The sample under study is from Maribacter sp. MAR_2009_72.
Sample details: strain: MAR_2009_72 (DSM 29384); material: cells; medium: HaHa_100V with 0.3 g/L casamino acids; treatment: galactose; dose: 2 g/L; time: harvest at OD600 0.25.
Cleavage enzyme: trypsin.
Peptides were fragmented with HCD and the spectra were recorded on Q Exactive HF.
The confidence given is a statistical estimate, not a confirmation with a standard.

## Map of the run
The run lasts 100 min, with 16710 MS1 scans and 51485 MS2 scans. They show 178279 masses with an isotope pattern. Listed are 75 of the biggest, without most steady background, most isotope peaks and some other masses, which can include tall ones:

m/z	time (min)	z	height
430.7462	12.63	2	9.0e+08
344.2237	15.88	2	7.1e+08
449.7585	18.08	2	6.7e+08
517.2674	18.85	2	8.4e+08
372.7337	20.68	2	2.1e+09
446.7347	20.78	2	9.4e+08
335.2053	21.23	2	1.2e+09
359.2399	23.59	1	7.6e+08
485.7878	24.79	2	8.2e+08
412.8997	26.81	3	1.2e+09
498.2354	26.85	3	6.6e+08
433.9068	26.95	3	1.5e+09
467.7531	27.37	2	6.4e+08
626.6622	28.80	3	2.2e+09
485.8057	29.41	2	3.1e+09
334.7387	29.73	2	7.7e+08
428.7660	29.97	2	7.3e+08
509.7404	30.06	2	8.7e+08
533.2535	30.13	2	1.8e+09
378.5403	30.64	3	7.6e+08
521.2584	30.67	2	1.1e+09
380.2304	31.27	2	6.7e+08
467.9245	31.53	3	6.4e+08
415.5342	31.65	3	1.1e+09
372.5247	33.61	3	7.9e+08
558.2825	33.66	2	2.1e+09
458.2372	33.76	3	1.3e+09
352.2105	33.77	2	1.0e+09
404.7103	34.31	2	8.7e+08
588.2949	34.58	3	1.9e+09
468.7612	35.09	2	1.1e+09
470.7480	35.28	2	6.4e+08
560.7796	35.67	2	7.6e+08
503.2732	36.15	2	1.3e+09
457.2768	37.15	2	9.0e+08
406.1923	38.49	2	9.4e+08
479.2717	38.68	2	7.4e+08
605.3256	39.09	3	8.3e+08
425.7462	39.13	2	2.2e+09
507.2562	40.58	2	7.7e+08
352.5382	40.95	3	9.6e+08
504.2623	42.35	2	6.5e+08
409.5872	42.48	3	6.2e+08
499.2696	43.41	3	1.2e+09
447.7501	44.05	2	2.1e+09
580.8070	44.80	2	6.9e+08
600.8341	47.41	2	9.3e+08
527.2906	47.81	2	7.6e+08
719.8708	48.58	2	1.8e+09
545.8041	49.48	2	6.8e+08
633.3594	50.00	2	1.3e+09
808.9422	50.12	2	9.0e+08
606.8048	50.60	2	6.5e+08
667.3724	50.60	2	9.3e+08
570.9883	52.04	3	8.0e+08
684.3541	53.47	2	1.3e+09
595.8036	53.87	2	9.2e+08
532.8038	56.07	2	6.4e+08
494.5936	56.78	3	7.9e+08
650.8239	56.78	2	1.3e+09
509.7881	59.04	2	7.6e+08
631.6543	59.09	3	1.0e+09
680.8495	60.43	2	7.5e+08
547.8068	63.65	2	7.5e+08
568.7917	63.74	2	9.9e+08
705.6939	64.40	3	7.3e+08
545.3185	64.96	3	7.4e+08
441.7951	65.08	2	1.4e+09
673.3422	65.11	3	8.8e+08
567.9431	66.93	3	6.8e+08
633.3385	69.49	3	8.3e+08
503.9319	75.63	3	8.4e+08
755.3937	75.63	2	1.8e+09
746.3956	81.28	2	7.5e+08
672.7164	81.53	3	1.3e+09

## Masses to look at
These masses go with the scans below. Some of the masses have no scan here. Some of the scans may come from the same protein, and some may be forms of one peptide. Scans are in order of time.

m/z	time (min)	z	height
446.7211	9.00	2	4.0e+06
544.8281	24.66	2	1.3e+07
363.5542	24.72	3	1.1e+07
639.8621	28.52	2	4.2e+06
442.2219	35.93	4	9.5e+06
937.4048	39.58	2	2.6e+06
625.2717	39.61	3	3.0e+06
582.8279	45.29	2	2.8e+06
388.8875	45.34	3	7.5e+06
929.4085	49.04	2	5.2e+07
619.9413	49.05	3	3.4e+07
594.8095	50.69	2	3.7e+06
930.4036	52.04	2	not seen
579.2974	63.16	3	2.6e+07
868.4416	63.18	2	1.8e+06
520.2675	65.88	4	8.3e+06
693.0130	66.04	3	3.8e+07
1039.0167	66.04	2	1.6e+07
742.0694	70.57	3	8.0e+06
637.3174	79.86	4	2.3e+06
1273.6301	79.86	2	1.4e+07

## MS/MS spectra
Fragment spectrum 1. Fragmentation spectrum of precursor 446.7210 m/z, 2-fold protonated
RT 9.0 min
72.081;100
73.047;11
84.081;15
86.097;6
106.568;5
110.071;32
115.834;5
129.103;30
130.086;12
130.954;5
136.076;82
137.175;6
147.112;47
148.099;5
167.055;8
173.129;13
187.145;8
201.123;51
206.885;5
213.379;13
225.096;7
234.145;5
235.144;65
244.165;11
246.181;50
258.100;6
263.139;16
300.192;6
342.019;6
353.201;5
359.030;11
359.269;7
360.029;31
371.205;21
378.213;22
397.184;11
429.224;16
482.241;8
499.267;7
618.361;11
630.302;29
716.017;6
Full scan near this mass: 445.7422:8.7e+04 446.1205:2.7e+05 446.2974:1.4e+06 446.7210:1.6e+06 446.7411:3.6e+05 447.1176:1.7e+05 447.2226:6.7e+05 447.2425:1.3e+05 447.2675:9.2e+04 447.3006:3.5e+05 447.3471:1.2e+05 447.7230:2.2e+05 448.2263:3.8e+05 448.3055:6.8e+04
Interpretation: VYMQHSK (confidence 0.99)
Peak labels: Imm-V = 72.081, Imm-K-NH3 = 84.081, Imm-H = 110.071, y1-H2O = 129.103, y1-NH3 = 130.086, Imm-Y = 136.076, y1 = 147.112, int(HS) = 225.096, y2 = 234.145, a2 = 235.144, b2 = 263.139, y3 = 371.205, y6++ = 397.184, y4-NH3 = 482.241, y4 = 499.267, y5 = 630.302

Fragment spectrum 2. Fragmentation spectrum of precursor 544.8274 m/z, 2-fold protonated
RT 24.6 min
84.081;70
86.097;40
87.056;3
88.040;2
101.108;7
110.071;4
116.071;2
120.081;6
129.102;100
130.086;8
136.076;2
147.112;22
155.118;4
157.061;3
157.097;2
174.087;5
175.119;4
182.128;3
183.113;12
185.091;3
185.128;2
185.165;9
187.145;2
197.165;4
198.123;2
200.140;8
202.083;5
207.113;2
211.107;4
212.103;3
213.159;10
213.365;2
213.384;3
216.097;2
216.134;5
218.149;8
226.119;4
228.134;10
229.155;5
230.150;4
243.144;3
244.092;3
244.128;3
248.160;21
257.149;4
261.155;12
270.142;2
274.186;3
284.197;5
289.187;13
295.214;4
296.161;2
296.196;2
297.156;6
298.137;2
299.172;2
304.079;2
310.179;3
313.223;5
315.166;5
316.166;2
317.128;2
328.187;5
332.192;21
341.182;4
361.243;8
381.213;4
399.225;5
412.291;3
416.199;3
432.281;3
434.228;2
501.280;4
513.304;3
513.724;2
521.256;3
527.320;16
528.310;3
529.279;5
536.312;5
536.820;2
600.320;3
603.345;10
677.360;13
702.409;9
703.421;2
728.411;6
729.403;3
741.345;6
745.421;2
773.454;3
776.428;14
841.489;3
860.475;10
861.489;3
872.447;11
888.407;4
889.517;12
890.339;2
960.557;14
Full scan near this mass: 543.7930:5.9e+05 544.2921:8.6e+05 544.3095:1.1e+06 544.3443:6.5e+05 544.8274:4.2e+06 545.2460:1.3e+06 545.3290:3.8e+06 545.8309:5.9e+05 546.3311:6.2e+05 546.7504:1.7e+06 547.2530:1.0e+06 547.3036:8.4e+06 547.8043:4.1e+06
Interpretation: KAIVMNAITK (confidence 0.99)
Peak labels: Imm-K-NH3 = 84.081, Imm-L/I = 86.097, Imm-N = 87.056, a1 = 101.108, y1-H2O = 129.102, y1-NH3 = 130.086, y1 = 147.112, b2-H2O = 182.128, b2-NH3 = 183.113, b2 = 200.140, y2-H2O = 230.150, y2 = 248.160, int(AIV) = 284.197, b3-H2O = 295.214, b3-NH3 = 296.196, int(NAI) = 299.172, b3 = 313.223, int(MNA) = 317.128, y3 = 361.243, b4 = 412.291, y4 = 432.281, y5-H2O = 528.310, prec-NH3++ = 536.312, y6 = 677.360, b7 = 728.411, y7 = 776.428, b8 = 841.489, y8 = 889.517, y9 = 960.557

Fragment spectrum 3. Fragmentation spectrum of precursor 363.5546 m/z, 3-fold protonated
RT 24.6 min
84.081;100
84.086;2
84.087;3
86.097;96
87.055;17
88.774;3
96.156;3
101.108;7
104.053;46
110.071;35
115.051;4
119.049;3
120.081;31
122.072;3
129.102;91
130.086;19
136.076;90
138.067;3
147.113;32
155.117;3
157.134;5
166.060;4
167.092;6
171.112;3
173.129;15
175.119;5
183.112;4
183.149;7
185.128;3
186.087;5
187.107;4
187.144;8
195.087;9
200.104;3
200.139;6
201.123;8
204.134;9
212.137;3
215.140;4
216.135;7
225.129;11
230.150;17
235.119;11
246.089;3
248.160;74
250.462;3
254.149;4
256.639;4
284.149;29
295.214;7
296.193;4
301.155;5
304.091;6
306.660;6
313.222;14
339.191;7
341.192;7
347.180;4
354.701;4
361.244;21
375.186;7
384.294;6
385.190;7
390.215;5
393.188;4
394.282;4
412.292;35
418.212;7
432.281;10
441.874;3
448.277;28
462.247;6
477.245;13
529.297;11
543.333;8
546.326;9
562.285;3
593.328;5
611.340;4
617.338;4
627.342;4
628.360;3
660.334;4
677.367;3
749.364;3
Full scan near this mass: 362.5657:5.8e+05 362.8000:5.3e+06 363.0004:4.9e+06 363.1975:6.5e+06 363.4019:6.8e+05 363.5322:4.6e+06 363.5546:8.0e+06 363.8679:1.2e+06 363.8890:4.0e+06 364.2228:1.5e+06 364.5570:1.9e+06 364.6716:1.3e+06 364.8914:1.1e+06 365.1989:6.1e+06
The same neutral mass as scan 2, at another charge and at about the same time. The peaks in common include that scan's b2, b3, b4, y1, y2, y3, y4 and y6.
Interpretation: KAIVMNAITK (confidence 0.99)
Peak labels: Imm-K-NH3 = 84.081, Imm-L/I = 86.097, Imm-N = 87.055, a1 = 101.108, Imm-M = 104.053, y1-H2O = 129.102, y1-NH3 = 130.086, y1 = 147.113, b2-NH3 = 183.112, b2 = 200.139, y2-H2O = 230.150, y2 = 248.160, b3-H2O = 295.214, b3-NH3 = 296.193, b3 = 313.222, y6++ = 339.191, y3 = 361.244, a4 = 384.294, b4-H2O = 394.282, b4 = 412.292, y4 = 432.281, y5-NH3 = 529.297, b5 = 543.333, y5 = 546.326, y6-NH3 = 660.334, y6 = 677.367

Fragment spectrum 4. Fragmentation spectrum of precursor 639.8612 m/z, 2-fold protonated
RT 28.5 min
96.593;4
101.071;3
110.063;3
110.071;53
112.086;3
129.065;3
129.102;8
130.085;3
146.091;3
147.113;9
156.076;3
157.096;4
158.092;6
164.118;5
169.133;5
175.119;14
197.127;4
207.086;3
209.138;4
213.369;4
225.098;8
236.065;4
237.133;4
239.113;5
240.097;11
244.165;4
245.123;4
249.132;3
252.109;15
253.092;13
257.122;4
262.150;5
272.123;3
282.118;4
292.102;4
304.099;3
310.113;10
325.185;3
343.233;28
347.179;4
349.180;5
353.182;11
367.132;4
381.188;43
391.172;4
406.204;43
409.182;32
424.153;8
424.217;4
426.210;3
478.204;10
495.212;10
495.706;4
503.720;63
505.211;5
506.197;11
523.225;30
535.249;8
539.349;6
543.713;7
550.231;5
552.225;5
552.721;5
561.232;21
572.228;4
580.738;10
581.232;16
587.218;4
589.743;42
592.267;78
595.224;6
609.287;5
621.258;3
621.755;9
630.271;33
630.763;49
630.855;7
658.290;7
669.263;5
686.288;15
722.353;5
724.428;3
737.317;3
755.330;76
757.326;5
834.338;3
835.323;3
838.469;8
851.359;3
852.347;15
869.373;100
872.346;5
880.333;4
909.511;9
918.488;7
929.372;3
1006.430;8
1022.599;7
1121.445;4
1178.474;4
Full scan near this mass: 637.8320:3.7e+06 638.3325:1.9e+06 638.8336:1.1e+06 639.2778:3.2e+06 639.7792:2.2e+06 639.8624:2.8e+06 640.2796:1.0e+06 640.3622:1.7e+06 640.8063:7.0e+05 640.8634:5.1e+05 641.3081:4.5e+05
Interpretation: QQLANANPVPVK (confidence 0.90)
Peak labels: a1 = 101.071, y1-H2O = 129.102, y1-NH3 = 130.085, y1 = 147.113, b2-H2O = 239.113, b2-NH3 = 240.097, b2 = 257.122, y3 = 343.233, b3-NH3 = 353.182, b4-NH3 = 424.217, y5 = 539.349, b6-NH3 = 609.287, prec-H2O++ = 630.855, b7-H2O = 722.353, y7 = 724.428, y8 = 838.469, y9 = 909.511, b9-H2O = 918.488, y10 = 1022.599

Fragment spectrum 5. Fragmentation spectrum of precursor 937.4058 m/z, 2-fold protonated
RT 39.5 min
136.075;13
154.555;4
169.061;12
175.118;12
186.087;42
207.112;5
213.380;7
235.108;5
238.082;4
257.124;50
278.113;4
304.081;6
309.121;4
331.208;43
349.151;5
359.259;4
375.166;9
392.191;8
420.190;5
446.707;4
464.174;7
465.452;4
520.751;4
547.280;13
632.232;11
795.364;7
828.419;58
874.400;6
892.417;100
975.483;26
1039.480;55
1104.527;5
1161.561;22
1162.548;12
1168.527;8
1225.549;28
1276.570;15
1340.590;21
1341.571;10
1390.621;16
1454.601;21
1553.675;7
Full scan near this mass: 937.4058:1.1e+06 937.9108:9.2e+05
Interpretation: GQAYNDGEFPTM[Oxidation]TDGVR (confidence 0.99)
Peak labels: Imm-Y = 136.075, b2-NH3 = 169.061, y1 = 175.118, b2 = 186.087, int(AY-CO) = 207.112, int(AY) = 235.108, b3 = 257.124, int(YN) = 278.113, y3 = 331.208, int(AYN) = 349.151, a4 = 392.191, b4 = 420.190, y8++ = 446.707, int(AYND) = 464.174, y5 = 547.280, b6-NH3 = 632.232, y7 = 795.364, y8-CH4SO = 828.419, y8-H2O = 874.400, y8 = 892.417, y9-CH4SO = 975.483, y9 = 1039.480, y10-CH4SO = 1104.527, y10 = 1168.527, y11 = 1225.549, y12-CH4SO = 1276.570, y12 = 1340.590, y13-CH4SO = 1390.621, y13 = 1454.601, y14-CH4SO = 1553.675

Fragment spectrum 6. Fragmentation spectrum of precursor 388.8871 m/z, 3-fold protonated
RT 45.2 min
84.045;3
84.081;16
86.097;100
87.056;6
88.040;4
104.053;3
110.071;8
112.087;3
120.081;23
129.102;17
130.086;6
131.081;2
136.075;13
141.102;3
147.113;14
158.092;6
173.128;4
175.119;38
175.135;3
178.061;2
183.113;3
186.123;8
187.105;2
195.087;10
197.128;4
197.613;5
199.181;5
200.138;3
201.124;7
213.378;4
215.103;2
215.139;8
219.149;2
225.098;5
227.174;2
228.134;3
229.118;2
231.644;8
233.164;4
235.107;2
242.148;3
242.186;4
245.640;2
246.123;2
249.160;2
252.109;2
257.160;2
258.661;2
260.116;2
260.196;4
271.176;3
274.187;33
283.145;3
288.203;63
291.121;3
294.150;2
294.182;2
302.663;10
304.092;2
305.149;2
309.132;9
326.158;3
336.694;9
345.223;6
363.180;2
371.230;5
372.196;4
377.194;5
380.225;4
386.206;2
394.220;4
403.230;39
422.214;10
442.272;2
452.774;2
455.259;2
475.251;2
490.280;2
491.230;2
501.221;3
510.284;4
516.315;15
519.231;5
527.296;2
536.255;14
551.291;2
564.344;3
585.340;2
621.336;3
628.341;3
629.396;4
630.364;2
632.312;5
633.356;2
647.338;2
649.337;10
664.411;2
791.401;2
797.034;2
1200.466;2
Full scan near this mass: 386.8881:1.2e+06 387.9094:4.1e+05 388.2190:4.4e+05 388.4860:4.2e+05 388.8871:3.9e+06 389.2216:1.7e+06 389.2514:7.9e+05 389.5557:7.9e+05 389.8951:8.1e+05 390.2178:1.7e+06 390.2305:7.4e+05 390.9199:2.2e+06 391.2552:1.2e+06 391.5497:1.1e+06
Interpretation: GHNINLLDLR (confidence 0.99)
Peak labels: Imm-L/I = 86.097, Imm-N = 87.056, Imm-D = 88.040, Imm-H = 110.071, Imm-R-NH3 = 112.087, y1-NH3 = 158.092, y1 = 175.119, b2 = 195.087, int(LL-CO) = 199.181, int(NI-CO) = 200.138, int(LD-CO) = 201.124, int(LL) = 227.174, int(NI) = 228.134, int(LD) = 229.118, int(HN) = 252.109, y4++ = 258.661, b5-NH3++ = 260.116, y2-NH3 = 271.176, y2 = 288.203, b3-H2O = 291.121, b3 = 309.132, y3-NH3 = 386.206, a4 = 394.220, y3 = 403.230, b4 = 422.214, int(NINL) = 455.259, y4 = 516.315, b5-NH3 = 519.231, b5 = 536.255, y5 = 629.396, b6-NH3 = 632.312, b6 = 649.337

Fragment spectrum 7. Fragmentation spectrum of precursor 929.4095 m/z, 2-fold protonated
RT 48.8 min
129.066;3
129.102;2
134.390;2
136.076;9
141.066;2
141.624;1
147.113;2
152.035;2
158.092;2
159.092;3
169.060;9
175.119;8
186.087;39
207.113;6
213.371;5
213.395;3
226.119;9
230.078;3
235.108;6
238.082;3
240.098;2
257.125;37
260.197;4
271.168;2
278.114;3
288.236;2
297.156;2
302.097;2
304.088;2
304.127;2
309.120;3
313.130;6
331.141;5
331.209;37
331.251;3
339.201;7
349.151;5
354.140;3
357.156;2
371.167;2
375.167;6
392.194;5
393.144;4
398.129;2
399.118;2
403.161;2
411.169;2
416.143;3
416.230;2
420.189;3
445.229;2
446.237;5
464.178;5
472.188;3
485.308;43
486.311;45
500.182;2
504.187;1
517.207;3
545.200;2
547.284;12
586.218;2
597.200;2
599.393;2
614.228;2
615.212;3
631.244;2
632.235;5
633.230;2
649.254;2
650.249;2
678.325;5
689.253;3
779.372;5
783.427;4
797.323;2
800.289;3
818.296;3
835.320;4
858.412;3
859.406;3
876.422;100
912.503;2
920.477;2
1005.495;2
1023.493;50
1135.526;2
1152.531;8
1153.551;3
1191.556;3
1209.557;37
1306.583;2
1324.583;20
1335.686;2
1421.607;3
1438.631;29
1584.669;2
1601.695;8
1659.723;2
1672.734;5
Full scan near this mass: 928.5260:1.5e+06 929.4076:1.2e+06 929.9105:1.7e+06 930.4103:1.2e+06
Compared with scan 5, the neutral mass is about 15.99 Da lighter. Shared peaks include that scan's b2, b3, b4, y1, y3 and y5. Shifted by that mass: scan 5's y7 to 779.372, y8 to 876.422, y9 to 1023.493, y10 to 1152.531, y11 to 1209.557.
Interpretation: GQAYNDGEFPTMTDGVR (confidence 0.99)
Peak labels: Imm-Y = 136.076, a2 = 158.092, b2-NH3 = 169.060, y1 = 175.119, b2 = 186.087, int(AY-CO) = 207.113, int(ND) = 230.078, int(AY) = 235.108, b3-NH3 = 240.098, b3 = 257.125, int(YN) = 278.114, int(DGE) = 302.097, y3 = 331.209, int(AYN) = 349.151, a4 = 392.194, int(YND) = 393.144, b4-NH3 = 403.161, int(NDGE) = 416.143, b4 = 420.189, y4 = 446.237, int(AYND) = 464.178, b5-NH3 = 517.207, y5 = 547.284, b6-H2O = 631.244, b6-NH3 = 632.235, b6 = 649.254, y6 = 678.325, b7-NH3 = 689.253, y7 = 779.372, b8-NH3 = 818.296, b8 = 835.320, y8-H2O = 858.412, y8-NH3 = 859.406, y8 = 876.422, y9 = 1023.493, y10 = 1152.531, y11-H2O = 1191.556, y11 = 1209.557, y12-H2O = 1306.583, y12 = 1324.583, y13-NH3 = 1421.607, y13 = 1438.631, y14-NH3 = 1584.669, y14 = 1601.695, y15 = 1672.734

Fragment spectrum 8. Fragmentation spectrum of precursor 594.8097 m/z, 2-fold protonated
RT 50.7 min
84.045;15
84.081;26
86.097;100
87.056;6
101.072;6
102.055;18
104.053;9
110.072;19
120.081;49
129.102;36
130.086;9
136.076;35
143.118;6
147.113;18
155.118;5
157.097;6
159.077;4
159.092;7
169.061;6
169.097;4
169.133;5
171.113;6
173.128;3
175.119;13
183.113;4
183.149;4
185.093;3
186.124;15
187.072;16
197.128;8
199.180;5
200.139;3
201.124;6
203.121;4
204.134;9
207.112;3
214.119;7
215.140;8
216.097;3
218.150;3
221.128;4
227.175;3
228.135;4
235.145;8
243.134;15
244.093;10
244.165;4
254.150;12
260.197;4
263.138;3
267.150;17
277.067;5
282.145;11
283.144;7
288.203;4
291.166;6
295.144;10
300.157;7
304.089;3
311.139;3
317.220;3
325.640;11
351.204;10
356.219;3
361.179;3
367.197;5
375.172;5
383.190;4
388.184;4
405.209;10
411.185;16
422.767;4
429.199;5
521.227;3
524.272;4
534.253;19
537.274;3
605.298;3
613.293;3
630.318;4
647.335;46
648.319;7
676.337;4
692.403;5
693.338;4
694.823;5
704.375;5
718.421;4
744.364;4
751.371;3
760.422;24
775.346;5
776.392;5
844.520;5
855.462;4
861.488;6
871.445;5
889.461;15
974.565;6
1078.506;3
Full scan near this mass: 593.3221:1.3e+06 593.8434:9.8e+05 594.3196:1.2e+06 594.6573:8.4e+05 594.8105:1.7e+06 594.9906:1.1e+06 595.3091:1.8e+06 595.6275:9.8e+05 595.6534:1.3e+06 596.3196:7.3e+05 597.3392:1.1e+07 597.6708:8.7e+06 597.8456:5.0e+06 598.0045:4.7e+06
Interpretation: EGLEILENSGK (confidence 0.99)
Peak labels: Imm-E-H2O = 84.045, Imm-K-NH3 = 84.081, Imm-L/I = 86.097, Imm-N = 87.056, a1 = 102.055, y1-H2O = 129.102, y1-NH3 = 130.086, y1 = 147.113, a2 = 159.077, b2-H2O = 169.061, y2-H2O = 186.124, b2 = 187.072, y2 = 204.134, b3-H2O = 282.145, y3 = 291.166, b3 = 300.157, int(LEI) = 356.219, y4-NH3 = 388.184, y4 = 405.209, b4-H2O = 411.185, b4 = 429.199, b5-H2O = 524.272, y5 = 534.253, y6 = 647.335, y7 = 760.422, y8-H2O = 871.445, y8 = 889.461

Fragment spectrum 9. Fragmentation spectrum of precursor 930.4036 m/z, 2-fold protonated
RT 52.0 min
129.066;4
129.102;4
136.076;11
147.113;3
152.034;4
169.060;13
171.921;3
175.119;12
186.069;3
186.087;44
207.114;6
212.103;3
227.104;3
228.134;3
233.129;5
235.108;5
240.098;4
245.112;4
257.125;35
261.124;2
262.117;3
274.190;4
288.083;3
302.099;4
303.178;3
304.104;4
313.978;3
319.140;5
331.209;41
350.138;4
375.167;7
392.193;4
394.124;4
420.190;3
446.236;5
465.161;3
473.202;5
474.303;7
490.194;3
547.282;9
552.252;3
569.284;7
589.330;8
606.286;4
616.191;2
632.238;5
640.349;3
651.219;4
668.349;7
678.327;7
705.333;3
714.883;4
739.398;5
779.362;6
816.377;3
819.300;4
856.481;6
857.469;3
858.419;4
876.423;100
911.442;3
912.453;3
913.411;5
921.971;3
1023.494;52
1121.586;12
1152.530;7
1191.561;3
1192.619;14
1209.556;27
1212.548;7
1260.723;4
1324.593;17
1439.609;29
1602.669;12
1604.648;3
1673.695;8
Interpretation: GQAYN[Deamidated]DGEFPTMTDGVR via the M+1 peak (confidence 0.90)
Peak labels: Imm-Y = 136.076, b2-NH3 = 169.060, y1 = 175.119, b2 = 186.087, int(AY-CO) = 207.114, int(AY) = 235.108, b3-NH3 = 240.098, b3 = 257.125, y2 = 274.190, int(N[Deamidated]DG) = 288.083, int(DGE) = 302.099, y3 = 331.209, int(AYN[Deamidated]) = 350.138, a4 = 392.193, int(YN[Deamidated]D) = 394.124, b4 = 420.190, y4 = 446.236, int(AYN[Deamidated]D) = 465.161, y5 = 547.282, b6-H2O = 632.238, y6 = 678.327, y7 = 779.362, y8-H2O = 858.419, y8 = 876.423, y9 = 1023.494, y10 = 1152.530, y11-H2O = 1191.561, y11 = 1209.556, y12 = 1324.593, y13 = 1439.609, y14 = 1602.669, y15 = 1673.695

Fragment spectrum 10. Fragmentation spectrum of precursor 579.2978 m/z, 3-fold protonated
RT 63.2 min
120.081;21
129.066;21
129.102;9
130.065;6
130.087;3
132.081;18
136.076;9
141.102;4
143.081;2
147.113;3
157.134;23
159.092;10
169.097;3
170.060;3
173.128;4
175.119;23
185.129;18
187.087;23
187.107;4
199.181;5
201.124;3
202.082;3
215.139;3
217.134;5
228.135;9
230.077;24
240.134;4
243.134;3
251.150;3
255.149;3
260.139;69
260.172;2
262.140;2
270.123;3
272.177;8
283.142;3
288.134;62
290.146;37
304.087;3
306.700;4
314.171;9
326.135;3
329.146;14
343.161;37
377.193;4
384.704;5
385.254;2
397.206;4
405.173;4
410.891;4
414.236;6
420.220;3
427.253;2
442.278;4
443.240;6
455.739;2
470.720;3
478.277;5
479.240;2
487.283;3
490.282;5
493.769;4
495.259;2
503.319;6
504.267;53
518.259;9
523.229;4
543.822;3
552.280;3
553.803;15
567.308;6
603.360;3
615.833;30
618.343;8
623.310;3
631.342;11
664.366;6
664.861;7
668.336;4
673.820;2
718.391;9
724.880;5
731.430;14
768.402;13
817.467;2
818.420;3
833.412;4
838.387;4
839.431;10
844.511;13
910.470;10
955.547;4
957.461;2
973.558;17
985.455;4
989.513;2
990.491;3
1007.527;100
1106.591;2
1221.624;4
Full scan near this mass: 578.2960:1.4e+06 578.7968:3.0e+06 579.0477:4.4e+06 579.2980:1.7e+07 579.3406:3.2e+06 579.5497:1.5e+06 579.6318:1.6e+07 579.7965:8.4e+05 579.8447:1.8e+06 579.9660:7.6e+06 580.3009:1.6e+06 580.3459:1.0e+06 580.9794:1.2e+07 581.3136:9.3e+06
Interpretation: TWINDVPAAHLIDDR (confidence 0.99)
Peak labels: int(PA-CO) = 141.102, int(AA) = 143.081, Imm-W = 159.092, int(PA) = 169.097, y1 = 175.119, int(ND-CO) = 202.082, int(IN) = 228.135, int(ND) = 230.077, int(PAA) = 240.134, int(HL) = 251.150, a2 = 260.139, b2-H2O = 270.123, b2 = 288.134, y2 = 290.146, int(NDV) = 329.146, int(IND) = 343.161, int(PAAH) = 377.193, y6++ = 384.704, y3 = 405.173, y7++ = 420.220, y8++ = 455.739, y9-H2O++ = 495.259, y9++ = 504.267, y4 = 518.259, y10++ = 553.803, int(PAAHLI) = 603.360, y5 = 631.342, y12++ = 668.336, y13++ = 724.880, y6 = 768.402, y7 = 839.431, y8 = 910.470, y9-H2O = 989.513, y9-NH3 = 990.491, y9 = 1007.527, y10 = 1106.591, y11 = 1221.624

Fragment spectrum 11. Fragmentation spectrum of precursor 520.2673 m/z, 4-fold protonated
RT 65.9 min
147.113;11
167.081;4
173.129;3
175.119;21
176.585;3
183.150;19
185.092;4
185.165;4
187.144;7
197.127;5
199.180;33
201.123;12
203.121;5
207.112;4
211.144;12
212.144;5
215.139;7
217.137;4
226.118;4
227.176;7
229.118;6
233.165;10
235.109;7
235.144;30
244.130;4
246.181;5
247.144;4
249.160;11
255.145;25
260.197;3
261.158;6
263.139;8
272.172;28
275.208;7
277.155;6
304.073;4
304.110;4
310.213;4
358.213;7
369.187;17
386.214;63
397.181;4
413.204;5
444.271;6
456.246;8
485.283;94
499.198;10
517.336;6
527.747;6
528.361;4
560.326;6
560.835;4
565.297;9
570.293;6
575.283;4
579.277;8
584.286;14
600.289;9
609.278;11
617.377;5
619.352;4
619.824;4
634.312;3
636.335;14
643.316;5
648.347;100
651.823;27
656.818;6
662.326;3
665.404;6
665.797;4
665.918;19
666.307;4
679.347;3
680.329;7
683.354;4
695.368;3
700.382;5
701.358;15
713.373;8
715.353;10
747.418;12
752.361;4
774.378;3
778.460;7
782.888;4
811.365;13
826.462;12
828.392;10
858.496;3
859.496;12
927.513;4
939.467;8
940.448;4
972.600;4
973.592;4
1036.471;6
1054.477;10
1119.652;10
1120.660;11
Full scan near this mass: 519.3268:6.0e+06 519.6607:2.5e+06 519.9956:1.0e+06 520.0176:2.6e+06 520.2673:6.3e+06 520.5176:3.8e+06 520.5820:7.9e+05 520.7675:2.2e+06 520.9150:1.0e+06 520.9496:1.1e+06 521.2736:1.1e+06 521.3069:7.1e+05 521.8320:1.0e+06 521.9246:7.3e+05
Interpretation: KSFSETMKDLYVYVNPR via the M+1 peak (confidence 0.99)
Peak labels: y1 = 175.119, int(DL-CO) = 201.123, int(SF-CO) = 207.112, int(DL) = 229.118, int(SF) = 235.109, int(YV-CO) = 235.144, int(KD) = 244.130, int(LY-CO) = 249.160, y2-NH3 = 255.145, int(YV) = 263.139, y2 = 272.172, int(LY) = 277.155, y3-NH3 = 369.187, y3 = 386.214, b7-H2O++ = 397.181, y4 = 485.283, b9++ = 527.747, b10-H2O++ = 575.283, b5 = 579.277, b10++ = 584.286, y5 = 648.347, b11-H2O++ = 656.818, b6 = 680.329, b12++ = 715.353, y6 = 747.418, b7 = 811.365, b8 = 939.467, b9-H2O = 1036.471, b9 = 1054.477

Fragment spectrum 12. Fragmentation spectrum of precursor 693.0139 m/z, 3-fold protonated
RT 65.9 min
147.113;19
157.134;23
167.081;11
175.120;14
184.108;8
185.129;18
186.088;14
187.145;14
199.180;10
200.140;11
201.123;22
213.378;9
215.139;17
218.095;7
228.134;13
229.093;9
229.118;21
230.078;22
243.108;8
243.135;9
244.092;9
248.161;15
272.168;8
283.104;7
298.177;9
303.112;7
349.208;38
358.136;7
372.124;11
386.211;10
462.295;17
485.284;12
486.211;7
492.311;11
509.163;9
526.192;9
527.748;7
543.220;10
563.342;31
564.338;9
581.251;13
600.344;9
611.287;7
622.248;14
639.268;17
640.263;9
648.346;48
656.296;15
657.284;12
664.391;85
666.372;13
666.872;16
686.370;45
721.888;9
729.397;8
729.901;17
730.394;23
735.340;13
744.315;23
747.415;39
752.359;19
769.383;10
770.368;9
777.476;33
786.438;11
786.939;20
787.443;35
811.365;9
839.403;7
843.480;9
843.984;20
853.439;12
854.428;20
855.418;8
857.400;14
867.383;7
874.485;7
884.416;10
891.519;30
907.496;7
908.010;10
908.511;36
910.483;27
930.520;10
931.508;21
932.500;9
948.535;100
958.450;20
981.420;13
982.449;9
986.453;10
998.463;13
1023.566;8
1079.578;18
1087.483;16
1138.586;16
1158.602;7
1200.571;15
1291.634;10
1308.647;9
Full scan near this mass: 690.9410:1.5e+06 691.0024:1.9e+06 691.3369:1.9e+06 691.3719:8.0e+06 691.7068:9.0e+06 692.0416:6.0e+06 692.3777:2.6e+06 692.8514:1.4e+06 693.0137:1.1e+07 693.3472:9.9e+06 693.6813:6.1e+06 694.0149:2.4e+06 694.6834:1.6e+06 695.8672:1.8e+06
Interpretation: KSFSETMKDLYVYVNPR (confidence 0.90)
Peak labels: y1 = 175.120, y2 = 272.168, y3 = 386.211, y4 = 485.284, b9++ = 527.748, y5 = 648.346, y6-NH3 = 730.394, y6 = 747.415, b7 = 811.365, y7 = 910.483, y8 = 1023.566, y9 = 1138.586
Further peaks fit a co-eluting peptide: ANNQDLINNMGNLTTLTTK/3 at m/z 692.68, with y1 = 147.113, b2 = 186.088, y2 = 248.161, y3 = 349.208, y4 = 462.295, b5 = 543.220, y5 = 563.342, b6 = 656.296, y6 = 664.391, b7 = 769.383, y7 = 777.476, y8 = 891.519, y9 = 948.535, y10 = 1079.578

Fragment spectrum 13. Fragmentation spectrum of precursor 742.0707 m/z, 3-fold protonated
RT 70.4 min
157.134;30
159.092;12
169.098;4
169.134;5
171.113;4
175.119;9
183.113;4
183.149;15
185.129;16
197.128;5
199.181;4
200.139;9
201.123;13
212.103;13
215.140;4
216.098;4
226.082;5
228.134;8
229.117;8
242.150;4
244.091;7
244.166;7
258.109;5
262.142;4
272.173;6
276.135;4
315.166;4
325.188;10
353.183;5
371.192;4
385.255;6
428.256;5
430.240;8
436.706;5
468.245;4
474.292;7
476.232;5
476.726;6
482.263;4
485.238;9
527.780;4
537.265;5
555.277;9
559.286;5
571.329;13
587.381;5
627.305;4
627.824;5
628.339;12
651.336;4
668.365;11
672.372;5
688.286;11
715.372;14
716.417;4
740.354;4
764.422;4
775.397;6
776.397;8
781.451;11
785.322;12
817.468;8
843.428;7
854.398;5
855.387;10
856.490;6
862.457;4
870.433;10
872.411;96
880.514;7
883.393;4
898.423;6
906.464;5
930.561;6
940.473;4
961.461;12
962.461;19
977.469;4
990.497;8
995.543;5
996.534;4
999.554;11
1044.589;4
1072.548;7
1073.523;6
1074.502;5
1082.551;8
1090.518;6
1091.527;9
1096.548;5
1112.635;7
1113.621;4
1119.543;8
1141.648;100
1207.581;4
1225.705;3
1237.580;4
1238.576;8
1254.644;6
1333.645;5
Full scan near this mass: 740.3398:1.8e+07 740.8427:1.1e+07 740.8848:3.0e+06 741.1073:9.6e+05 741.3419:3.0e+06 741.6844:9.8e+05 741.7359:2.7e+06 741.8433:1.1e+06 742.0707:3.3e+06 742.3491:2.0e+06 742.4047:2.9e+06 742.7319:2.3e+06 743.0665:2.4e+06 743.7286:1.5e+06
Interpretation: AIGTDKDGNPIPNLTEILVDK via the M+1 peak (confidence 0.99)
Peak labels: a2 = 157.134, int(IG) = 171.113, b2 = 185.129, int(LT-H2O) = 197.128, int(NL-CO) = 200.139, int(NP) = 212.103, int(LT) = 215.140, int(NL) = 228.134, b3 = 242.150, y2 = 262.142, b4-H2O = 325.188, b9++ = 436.706, y4 = 474.292, b10-H2O++ = 476.232, b10-NH3++ = 476.726, b10++ = 485.238, int(PNLTE) = 555.277, y10++ = 571.329, y5 = 587.381, int(PNLTEI) = 668.365, y6 = 716.417, b8-H2O = 740.354, y7 = 817.468, b9-H2O = 854.398, b9-NH3 = 855.387, b9 = 872.411, y8 = 930.561, y9 = 1044.589, b11 = 1082.551, y10 = 1141.648

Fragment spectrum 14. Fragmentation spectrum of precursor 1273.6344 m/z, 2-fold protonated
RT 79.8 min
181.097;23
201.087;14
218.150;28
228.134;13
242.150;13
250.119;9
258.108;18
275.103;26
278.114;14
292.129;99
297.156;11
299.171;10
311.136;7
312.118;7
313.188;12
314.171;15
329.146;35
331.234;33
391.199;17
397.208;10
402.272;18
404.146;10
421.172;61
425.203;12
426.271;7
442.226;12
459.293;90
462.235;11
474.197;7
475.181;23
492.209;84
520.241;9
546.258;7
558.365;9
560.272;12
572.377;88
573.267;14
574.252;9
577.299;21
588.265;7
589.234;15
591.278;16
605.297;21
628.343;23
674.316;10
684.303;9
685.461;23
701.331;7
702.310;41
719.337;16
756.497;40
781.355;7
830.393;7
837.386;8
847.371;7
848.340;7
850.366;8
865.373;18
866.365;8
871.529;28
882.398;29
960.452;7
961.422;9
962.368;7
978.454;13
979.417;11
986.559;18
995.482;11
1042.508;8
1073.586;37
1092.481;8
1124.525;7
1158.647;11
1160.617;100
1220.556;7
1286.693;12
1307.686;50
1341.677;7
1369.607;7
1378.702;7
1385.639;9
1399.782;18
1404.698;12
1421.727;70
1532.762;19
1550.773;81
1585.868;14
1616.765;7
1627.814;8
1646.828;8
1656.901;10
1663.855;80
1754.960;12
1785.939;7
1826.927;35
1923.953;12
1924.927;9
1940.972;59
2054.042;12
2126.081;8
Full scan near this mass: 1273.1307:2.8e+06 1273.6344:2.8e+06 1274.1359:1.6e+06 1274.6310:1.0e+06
Interpretation: YQEAINYLENFSSDDAILGALAK via the M+1 peak (confidence 0.99)
Peak labels: int(EA) = 201.087, y2 = 218.150, int(IN) = 228.134, int(LGA) = 242.150, int(NY-CO) = 250.119, int(QE) = 258.108, b2-NH3 = 275.103, int(NY) = 278.114, b2 = 292.129, int(AIN) = 299.171, int(QEA-H2O) = 311.136, int(GALA) = 313.188, int(EAI) = 314.171, int(QEA) = 329.146, y3 = 331.234, int(INY) = 391.199, y4 = 402.272, b3-NH3 = 404.146, b3 = 421.172, y5 = 459.293, int(AINY) = 462.235, b4-H2O = 474.197, b4-NH3 = 475.181, b4 = 492.209, int(NYLE) = 520.241, y6 = 572.377, a5 = 577.299, b5-NH3 = 588.265, b5 = 605.297, y7 = 685.461, b6-H2O = 701.331, b6-NH3 = 702.310, b6 = 719.337, y8 = 756.497, b7-NH3 = 865.373, y9 = 871.529, b7 = 882.398, b8-NH3 = 978.454, y10 = 986.559, b8 = 995.482, y11 = 1073.586, b9 = 1124.525, y12 = 1160.617, b10-H2O = 1220.556, y13 = 1307.686, b11 = 1385.639, y14-NH3 = 1404.698, y14 = 1421.727, y15-H2O = 1532.762, y15 = 1550.773, y16-NH3 = 1646.828, y16 = 1663.855, y17 = 1826.927, y18 = 1940.972, y19 = 2054.042

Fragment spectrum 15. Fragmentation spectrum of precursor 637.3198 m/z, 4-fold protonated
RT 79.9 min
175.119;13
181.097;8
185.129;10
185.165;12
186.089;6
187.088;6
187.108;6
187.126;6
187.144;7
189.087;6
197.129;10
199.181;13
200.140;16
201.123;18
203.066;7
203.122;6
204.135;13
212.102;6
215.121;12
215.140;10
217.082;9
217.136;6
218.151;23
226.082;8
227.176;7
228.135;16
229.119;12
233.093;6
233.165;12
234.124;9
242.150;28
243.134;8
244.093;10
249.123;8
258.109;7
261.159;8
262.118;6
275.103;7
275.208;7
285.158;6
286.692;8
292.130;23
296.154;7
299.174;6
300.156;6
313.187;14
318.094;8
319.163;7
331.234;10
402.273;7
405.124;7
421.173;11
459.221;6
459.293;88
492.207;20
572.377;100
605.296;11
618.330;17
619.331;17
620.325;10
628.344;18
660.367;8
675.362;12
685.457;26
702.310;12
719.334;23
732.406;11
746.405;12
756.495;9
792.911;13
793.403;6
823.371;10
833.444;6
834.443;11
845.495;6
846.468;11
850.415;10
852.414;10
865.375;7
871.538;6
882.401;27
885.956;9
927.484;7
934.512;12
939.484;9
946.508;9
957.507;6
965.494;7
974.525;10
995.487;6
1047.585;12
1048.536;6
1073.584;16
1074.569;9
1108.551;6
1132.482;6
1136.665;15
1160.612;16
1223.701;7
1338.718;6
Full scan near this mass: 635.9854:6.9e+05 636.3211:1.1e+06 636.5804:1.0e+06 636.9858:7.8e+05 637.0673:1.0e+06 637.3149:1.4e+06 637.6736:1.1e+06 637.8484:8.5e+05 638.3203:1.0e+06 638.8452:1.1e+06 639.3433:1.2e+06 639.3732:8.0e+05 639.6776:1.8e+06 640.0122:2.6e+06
Interpretation: YQEAINYLENFSSDDAILGALAK via the M+1 peak (confidence 0.98)
Peak labels: y2-H2O = 200.140, y2-NH3 = 201.123, y2 = 218.151, int(LGA) = 242.150, b2-NH3 = 275.103, y6++ = 286.692, b2 = 292.130, int(AIN) = 299.174, int(DAI) = 300.156, int(GALA) = 313.187, int(SDD) = 318.094, y3 = 331.234, y4 = 402.273, int(SSDD) = 405.124, b3 = 421.173, y5 = 459.293, b4 = 492.207, y6 = 572.377, b5 = 605.296, y7 = 685.457, b6-NH3 = 702.310, b6 = 719.334, y8 = 756.495, b7-NH3 = 865.375, y9 = 871.538, b7 = 882.401, b8 = 995.487, y11 = 1073.584, y12 = 1160.612

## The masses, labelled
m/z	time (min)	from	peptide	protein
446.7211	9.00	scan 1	VYMQHSK	-
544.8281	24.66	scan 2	KAIVMNAITK	-
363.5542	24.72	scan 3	KAIVMNAITK	-
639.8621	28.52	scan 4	QQLANANPVPVK	-
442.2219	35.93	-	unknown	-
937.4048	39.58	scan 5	GQAYNDGEFPTM[Oxidation]TDGVR	-
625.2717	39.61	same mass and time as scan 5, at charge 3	GQAYNDGEFPTM[Oxidation]TDGVR	-
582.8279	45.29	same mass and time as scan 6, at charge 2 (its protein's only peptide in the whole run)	GHNINLLDLR	rsfS (rests on one peptide)
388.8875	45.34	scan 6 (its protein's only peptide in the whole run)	GHNINLLDLR	rsfS (rests on one peptide)
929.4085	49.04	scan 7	GQAYNDGEFPTMTDGVR	-
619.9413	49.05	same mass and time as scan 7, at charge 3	GQAYNDGEFPTMTDGVR	-
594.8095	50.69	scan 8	EGLEILENSGK	-
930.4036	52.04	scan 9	GQAYN[Deamidated]DGEFPTMTDGVR via the M+1 peak	-
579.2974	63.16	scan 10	TWINDVPAAHLIDDR	-
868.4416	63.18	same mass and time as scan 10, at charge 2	TWINDVPAAHLIDDR	-
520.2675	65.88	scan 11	KSFSETMKDLYVYVNPR via the M+1 peak	-
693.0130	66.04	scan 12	KSFSETMKDLYVYVNPR	-
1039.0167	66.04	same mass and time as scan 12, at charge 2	KSFSETMKDLYVYVNPR	-
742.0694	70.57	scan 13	AIGTDKDGNPIPNLTEILVDK via the M+1 peak	-
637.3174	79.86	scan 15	YQEAINYLENFSSDDAILGALAK via the M+1 peak	-
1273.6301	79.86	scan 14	YQEAINYLENFSSDDAILGALAK via the M+1 peak	-